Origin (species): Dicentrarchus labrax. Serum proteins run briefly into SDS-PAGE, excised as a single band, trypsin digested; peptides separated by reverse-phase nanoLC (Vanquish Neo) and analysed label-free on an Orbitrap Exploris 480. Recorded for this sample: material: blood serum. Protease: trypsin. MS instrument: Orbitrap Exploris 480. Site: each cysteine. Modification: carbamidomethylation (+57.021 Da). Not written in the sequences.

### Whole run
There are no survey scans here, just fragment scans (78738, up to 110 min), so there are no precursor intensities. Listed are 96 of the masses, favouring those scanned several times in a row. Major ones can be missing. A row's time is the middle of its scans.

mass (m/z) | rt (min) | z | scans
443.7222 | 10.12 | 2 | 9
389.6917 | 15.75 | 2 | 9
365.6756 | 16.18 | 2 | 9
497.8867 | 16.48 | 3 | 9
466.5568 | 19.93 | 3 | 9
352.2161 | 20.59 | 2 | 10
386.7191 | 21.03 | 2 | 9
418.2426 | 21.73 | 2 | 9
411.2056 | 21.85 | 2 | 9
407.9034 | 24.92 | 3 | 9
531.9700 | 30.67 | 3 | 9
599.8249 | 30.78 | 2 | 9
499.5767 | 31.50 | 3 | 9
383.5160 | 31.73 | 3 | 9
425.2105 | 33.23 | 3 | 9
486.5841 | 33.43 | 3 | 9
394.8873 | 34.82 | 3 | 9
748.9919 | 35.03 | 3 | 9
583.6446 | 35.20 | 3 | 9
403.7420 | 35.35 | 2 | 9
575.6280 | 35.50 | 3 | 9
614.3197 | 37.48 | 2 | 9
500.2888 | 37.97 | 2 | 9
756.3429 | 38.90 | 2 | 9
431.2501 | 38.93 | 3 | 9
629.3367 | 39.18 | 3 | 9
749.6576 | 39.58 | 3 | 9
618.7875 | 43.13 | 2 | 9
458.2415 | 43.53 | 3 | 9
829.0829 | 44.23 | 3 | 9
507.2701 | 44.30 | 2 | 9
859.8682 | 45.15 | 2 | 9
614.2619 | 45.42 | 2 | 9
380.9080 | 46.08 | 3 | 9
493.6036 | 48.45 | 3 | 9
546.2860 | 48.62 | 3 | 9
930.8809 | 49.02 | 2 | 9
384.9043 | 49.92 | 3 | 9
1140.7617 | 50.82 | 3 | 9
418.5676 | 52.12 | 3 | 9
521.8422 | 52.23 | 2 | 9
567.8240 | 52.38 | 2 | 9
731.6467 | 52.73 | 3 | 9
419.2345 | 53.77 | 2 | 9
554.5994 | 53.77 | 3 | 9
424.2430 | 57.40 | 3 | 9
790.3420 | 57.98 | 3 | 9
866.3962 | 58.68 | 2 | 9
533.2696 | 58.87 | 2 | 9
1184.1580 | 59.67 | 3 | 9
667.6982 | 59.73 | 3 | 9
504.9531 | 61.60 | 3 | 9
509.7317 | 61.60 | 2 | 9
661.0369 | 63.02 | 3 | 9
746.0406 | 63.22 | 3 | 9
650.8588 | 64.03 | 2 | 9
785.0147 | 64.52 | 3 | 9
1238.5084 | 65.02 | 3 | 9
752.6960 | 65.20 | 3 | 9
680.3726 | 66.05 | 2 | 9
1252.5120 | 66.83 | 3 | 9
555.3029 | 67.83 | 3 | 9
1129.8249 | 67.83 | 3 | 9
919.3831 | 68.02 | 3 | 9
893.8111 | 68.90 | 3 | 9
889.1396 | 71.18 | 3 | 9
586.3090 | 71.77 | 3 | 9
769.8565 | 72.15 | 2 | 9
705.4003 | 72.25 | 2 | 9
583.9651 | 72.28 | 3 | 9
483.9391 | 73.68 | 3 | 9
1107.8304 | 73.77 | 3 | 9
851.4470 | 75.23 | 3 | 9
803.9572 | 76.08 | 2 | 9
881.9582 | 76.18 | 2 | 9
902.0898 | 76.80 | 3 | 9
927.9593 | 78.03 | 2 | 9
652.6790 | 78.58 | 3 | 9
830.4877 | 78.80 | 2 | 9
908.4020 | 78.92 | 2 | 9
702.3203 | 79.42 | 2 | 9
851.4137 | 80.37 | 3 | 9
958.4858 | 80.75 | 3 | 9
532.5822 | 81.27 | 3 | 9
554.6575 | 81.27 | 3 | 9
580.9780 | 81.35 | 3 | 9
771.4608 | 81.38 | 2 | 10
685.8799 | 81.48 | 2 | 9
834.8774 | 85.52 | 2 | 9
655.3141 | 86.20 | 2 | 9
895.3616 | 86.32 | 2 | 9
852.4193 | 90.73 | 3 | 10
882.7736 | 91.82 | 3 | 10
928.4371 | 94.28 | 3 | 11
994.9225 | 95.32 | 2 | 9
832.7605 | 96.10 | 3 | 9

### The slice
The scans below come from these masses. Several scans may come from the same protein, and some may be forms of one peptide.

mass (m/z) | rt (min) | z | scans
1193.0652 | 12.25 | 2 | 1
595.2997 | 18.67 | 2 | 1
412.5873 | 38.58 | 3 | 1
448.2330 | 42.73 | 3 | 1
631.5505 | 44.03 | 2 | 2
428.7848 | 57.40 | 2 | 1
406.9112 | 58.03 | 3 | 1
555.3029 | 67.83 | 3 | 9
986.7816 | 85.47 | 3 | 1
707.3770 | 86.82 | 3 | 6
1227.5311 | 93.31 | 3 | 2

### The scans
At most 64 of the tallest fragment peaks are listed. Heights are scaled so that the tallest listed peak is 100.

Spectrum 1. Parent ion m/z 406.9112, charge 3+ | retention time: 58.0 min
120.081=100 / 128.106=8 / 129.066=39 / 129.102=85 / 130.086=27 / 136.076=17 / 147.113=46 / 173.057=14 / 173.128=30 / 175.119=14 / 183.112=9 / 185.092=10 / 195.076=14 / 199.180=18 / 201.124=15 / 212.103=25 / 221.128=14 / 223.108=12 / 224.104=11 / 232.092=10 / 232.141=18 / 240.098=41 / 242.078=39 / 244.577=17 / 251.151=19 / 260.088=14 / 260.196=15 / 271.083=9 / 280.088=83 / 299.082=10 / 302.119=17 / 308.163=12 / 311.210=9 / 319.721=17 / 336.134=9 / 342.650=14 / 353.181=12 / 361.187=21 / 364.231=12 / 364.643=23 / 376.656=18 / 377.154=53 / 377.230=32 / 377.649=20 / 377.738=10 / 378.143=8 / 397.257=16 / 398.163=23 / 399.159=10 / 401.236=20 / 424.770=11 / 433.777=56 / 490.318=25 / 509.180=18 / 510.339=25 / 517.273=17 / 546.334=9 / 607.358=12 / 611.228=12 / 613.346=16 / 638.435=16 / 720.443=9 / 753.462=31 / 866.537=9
Likeliest peptide: (pyro)-QQLLDKLHLK 99%
Source protein: Inhibin subunit beta C (LOC127372294, A0A8C4E618)
Assignments: y1 147.11, y2 260.20, y3 397.26, y4 510.34, y5 638.44, y5^2 319.72, y6 753.46, y6^2 377.23, y7 866.54, y7^2 433.78, y8^2 490.32, b2 240.10, b3 353.18, y1-H2O 129.10, y1-NH3 130.09, y5-NH3^2 311.21, y7-H2O^2 424.77, a2 212.10, prec-NH3^3 401.24, internal LHL 364.23

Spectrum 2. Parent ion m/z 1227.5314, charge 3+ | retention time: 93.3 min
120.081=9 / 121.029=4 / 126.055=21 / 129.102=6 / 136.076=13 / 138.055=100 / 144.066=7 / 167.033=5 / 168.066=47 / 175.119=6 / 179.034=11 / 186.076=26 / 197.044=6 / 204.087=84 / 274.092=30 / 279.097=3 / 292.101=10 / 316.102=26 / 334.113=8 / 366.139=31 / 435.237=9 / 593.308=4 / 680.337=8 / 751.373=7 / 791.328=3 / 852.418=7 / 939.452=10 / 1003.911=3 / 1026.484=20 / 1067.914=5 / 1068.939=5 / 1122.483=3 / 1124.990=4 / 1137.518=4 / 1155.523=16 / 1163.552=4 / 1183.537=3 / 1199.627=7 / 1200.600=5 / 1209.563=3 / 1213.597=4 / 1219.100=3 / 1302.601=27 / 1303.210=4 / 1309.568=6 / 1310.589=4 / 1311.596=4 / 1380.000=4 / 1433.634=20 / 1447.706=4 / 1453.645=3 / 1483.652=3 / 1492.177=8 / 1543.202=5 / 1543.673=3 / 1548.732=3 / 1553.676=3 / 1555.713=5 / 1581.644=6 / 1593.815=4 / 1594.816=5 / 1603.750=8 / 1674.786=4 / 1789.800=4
Likeliest peptide: not identified

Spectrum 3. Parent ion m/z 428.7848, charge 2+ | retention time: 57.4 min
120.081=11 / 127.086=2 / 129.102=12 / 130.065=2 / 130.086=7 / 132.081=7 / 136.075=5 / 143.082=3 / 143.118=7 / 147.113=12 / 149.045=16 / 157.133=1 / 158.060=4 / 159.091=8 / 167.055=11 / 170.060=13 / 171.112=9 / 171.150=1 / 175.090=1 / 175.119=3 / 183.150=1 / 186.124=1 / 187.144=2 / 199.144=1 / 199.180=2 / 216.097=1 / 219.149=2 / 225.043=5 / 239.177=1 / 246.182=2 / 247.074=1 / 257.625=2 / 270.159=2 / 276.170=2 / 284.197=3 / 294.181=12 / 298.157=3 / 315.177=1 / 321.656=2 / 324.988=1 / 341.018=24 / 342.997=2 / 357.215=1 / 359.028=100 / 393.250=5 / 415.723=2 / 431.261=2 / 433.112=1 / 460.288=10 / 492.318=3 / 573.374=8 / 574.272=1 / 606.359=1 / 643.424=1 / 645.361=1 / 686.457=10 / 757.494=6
Likeliest peptide: VALLTALR 99%
Source protein: Inhibin subunit beta C (LOC127372294, A0A8C4E618)
Assignments: y1 175.12, y4 460.29, y5 573.37, y6 686.46, y7 757.49, b2 171.11, b3 284.20, a2 143.12

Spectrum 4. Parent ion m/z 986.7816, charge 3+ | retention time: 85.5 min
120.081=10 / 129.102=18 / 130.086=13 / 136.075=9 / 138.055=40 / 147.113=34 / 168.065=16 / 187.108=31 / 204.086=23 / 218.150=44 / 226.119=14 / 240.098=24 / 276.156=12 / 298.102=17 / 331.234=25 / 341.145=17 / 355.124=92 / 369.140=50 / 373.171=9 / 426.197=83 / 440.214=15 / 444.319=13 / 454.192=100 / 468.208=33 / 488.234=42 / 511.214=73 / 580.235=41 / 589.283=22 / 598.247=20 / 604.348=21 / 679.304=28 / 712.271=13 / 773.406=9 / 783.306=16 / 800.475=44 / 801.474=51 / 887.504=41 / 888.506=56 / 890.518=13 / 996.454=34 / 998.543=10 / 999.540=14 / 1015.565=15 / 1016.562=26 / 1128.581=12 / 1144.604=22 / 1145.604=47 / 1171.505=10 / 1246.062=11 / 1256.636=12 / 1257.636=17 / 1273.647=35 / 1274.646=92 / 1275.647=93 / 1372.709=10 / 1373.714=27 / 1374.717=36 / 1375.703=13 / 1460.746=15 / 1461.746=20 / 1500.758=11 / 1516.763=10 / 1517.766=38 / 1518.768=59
Likeliest peptide: no reliable match

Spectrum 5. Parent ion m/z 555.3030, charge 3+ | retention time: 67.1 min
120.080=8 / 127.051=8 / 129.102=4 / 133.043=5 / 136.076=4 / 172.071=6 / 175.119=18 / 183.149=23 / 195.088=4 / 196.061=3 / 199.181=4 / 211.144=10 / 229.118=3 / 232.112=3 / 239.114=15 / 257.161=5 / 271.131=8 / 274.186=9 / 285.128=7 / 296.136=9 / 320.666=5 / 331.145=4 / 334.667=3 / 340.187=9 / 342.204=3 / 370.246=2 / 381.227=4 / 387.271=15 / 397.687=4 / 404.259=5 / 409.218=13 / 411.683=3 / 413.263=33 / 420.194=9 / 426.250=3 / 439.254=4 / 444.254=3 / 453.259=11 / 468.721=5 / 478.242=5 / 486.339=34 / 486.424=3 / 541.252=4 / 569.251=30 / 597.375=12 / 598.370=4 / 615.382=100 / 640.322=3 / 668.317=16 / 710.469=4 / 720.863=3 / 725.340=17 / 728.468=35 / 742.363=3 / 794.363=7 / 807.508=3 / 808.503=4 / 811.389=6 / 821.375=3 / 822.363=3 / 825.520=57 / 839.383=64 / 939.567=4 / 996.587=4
Likeliest peptide: THGICVGNPLEVIVR 75% or another sequence or form 25%
Assignments: y1 175.12, y2 274.19, y3 387.27, y4 486.34, y5 615.38, y6 728.47, y7 825.52, y7^2 413.26, y8 939.57, y9 996.59, b2 239.11, b3 296.14, b4 409.22, b5 569.25, b5^2 285.13, b6 668.32, b6^2 334.67, b7 725.34, b8 839.38, b8^2 420.19, b9^2 468.72, y2-NH3 257.16, y3-NH3 370.25, y5-H2O 597.38, y7-H2O 807.51, y7-H2O^2 404.26, b8-H2O 821.38, b8-NH3 822.36, b8-NH3^2 411.68, a4 381.23, a5 541.25, a6 640.32, a8 811.39, internal GN 172.07, internal PL-CO 183.15, internal HG 195.09, internal PL 211.14, internal EV 229.12, internal GIC 331.15, internal PLE 340.19, internal LEV 342.20, internal PLEV 439.25, C(cam) immonium 133.04

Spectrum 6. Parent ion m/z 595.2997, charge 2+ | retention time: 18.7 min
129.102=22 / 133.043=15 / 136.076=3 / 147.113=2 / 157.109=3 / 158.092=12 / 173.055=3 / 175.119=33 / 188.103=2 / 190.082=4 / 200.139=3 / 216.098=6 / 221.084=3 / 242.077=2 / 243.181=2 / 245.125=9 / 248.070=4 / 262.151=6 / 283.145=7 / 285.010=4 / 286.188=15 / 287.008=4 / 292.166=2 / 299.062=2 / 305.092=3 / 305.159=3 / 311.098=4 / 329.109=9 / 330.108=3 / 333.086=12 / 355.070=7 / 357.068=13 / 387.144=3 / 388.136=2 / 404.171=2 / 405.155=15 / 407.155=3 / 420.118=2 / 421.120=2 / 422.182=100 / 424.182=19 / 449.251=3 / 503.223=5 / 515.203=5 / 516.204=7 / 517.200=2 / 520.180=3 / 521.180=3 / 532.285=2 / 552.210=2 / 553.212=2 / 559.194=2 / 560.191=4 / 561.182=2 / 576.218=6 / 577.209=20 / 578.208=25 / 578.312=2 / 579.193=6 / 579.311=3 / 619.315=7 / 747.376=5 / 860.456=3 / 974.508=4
Likeliest peptide: NTNLQSGVSNR 98%
Source protein: Ig-like domain-containing protein (A0A8P4KHC7)
Assignments: y1 175.12, y5 532.29, y6 619.32, y7 747.38, y8 860.46, y9 974.51, b2 216.10, y1-H2O 157.11, y1-NH3 158.09, a2 188.10

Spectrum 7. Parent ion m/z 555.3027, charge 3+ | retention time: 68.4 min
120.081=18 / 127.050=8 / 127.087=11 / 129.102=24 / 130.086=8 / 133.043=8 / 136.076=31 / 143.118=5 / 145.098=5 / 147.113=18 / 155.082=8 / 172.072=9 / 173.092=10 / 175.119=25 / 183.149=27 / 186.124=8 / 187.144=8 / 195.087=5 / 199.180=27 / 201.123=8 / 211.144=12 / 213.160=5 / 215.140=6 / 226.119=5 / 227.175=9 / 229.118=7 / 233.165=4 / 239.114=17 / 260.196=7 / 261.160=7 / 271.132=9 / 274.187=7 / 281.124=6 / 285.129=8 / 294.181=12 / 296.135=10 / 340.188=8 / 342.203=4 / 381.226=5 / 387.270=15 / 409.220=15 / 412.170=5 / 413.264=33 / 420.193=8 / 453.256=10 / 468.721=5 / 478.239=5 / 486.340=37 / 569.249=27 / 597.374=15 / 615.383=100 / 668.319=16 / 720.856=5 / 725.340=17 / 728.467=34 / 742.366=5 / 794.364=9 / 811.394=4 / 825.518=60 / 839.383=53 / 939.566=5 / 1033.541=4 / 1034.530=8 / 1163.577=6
Likeliest peptide: THGICVGNPLEVIVR 75% or another sequence or form 25%
Assignments: y1 175.12, y2 274.19, y3 387.27, y4 486.34, y5 615.38, y6 728.47, y7 825.52, y7^2 413.26, y8 939.57, b2 239.11, b3 296.14, b4 409.22, b5 569.25, b5^2 285.13, b6 668.32, b7 725.34, b8 839.38, b8^2 420.19, b9^2 468.72, y5-H2O 597.37, a4 381.23, internal GN 172.07, internal PL-CO 183.15, internal HG 195.09, internal EV-CO 201.12, internal PL 211.14, internal VI 213.16, internal EV 229.12, internal PLE 340.19, internal LEV 342.20, C(cam) immonium 133.04

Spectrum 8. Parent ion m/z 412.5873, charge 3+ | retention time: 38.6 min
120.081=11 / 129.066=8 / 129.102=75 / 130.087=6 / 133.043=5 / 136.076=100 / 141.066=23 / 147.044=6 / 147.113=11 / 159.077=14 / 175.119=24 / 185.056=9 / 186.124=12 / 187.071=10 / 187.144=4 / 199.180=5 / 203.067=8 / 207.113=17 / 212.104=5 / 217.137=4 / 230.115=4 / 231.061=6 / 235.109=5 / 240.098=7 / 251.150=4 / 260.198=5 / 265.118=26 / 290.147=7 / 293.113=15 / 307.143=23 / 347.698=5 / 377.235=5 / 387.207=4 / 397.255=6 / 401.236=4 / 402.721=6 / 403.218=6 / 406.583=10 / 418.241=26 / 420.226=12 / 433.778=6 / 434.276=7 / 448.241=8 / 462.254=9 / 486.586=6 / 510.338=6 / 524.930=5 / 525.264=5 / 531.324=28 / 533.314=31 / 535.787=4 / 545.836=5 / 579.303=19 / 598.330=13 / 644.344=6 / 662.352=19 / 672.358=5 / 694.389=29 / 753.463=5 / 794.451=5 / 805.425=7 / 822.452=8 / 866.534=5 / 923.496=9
Compared with scan 1, the neutral mass is about 17.03 Da heavier. Recurring here: scan 1's y1, y2, y3, y4, y6, y6^2, y7 and y7^2.
Likeliest peptide: QQLLDKLHLK 90%
Source protein: Inhibin subunit beta C (LOC127372294, A0A8C4E618)
Assignments: y1 147.11, y2 260.20, y3 397.26, y4 510.34, y6 753.46, y6^2 377.24, y7 866.53, y7^2 433.78, b5 598.33, y1-H2O 129.10, y1-NH3 130.09, y9-NH3^2 545.84, b2-NH3 240.10, prec-H2O^3 406.58

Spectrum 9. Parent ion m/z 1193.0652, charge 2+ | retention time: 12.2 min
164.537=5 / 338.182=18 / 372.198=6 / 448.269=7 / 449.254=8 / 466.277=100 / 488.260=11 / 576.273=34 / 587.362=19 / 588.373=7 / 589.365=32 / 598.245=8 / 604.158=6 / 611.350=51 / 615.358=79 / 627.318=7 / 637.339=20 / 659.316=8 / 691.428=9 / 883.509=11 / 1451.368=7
Likeliest peptide: unidentified

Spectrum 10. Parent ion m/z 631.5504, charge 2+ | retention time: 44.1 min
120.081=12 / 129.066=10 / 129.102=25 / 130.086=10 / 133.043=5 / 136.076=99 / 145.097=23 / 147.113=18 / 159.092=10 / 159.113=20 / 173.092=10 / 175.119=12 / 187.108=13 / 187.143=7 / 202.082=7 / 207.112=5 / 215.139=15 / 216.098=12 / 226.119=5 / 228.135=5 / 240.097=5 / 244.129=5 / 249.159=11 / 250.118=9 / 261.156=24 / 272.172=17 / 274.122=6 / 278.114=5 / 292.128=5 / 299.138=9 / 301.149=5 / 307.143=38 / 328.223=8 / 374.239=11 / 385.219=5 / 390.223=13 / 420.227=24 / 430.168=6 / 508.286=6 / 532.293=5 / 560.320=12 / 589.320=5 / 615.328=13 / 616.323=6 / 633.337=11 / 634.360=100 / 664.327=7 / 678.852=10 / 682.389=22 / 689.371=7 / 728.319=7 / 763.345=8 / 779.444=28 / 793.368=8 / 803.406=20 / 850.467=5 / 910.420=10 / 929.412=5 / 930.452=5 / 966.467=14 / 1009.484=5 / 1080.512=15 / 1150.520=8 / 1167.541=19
Likeliest peptide: none found

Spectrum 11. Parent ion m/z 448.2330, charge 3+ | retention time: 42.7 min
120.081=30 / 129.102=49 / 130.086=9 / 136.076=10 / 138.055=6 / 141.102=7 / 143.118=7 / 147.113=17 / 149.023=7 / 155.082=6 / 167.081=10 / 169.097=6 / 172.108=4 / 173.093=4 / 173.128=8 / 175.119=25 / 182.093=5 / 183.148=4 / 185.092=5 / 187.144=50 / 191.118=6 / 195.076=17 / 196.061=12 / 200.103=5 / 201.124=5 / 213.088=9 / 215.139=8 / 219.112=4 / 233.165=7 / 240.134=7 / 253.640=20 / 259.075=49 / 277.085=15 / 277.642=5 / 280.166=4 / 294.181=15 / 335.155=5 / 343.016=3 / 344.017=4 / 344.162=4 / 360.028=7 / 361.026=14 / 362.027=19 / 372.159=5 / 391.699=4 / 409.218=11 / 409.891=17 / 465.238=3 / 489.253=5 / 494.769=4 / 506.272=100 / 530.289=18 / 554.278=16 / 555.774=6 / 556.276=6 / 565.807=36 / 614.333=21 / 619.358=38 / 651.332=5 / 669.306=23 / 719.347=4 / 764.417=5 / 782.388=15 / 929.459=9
Likeliest peptide: TLQAFLDGGQHR 99%
Source protein: Inhibin subunit beta C (LOC127372294, A0A8C4E618)
Assignments: y1 175.12, y5 554.28, y5^2 277.64, y6 669.31, y6^2 335.16, y7 782.39, y7^2 391.70, y8 929.46, y8^2 465.24, b2 215.14, y10-H2O^2 555.77, a2 187.14, F immonium 120.08, y10-H2O^2 13C 556.28

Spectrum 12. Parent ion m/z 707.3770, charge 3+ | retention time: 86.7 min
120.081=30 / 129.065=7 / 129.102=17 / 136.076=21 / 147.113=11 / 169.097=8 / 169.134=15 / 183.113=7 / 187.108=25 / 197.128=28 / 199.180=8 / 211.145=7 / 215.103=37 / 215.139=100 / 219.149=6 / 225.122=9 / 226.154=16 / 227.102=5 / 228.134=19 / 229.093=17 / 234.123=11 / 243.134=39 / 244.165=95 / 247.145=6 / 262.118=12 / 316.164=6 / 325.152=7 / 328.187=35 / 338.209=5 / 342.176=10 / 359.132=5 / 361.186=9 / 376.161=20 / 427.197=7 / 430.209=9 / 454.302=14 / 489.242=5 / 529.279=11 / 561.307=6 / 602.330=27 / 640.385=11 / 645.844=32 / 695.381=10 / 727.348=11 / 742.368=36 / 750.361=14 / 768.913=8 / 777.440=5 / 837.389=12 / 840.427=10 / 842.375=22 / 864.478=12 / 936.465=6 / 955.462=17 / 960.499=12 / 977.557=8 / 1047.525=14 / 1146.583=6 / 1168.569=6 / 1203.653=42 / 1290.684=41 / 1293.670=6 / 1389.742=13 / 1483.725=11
Likeliest peptide: no reliable match

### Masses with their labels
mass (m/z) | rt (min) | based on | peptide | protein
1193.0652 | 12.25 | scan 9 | unlabelled | -
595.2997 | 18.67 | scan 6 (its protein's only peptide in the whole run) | NTNLQSGVSNR | Ig-like domain-containing protein (A0A8P4KHC7) (rests on one peptide)
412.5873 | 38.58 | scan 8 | QQLLDKLHLK | Inhibin subunit beta C (A0A8C4E618)
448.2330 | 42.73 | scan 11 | TLQAFLDGGQHR | Inhibin subunit beta C (A0A8C4E618)
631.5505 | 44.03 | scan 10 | unlabelled | -
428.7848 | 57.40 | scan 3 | VALLTALR | Inhibin subunit beta C (A0A8C4E618)
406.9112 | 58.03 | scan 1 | (pyro)-QQLLDKLHLK | Inhibin subunit beta C (A0A8C4E618)
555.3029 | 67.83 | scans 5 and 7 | THGICVGNPLEVIVR (uncertain) | -
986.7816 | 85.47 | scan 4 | unlabelled | -
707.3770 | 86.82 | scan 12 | unlabelled | -
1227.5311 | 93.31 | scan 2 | unlabelled | -

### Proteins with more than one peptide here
- Scans 1, 3, 8 and 11: 3 peptides of Inhibin subunit beta C (LOC127372294, A0A8C4E618). These scans cover residues 61-70, 82-89 and 211-222 of its 383 residues.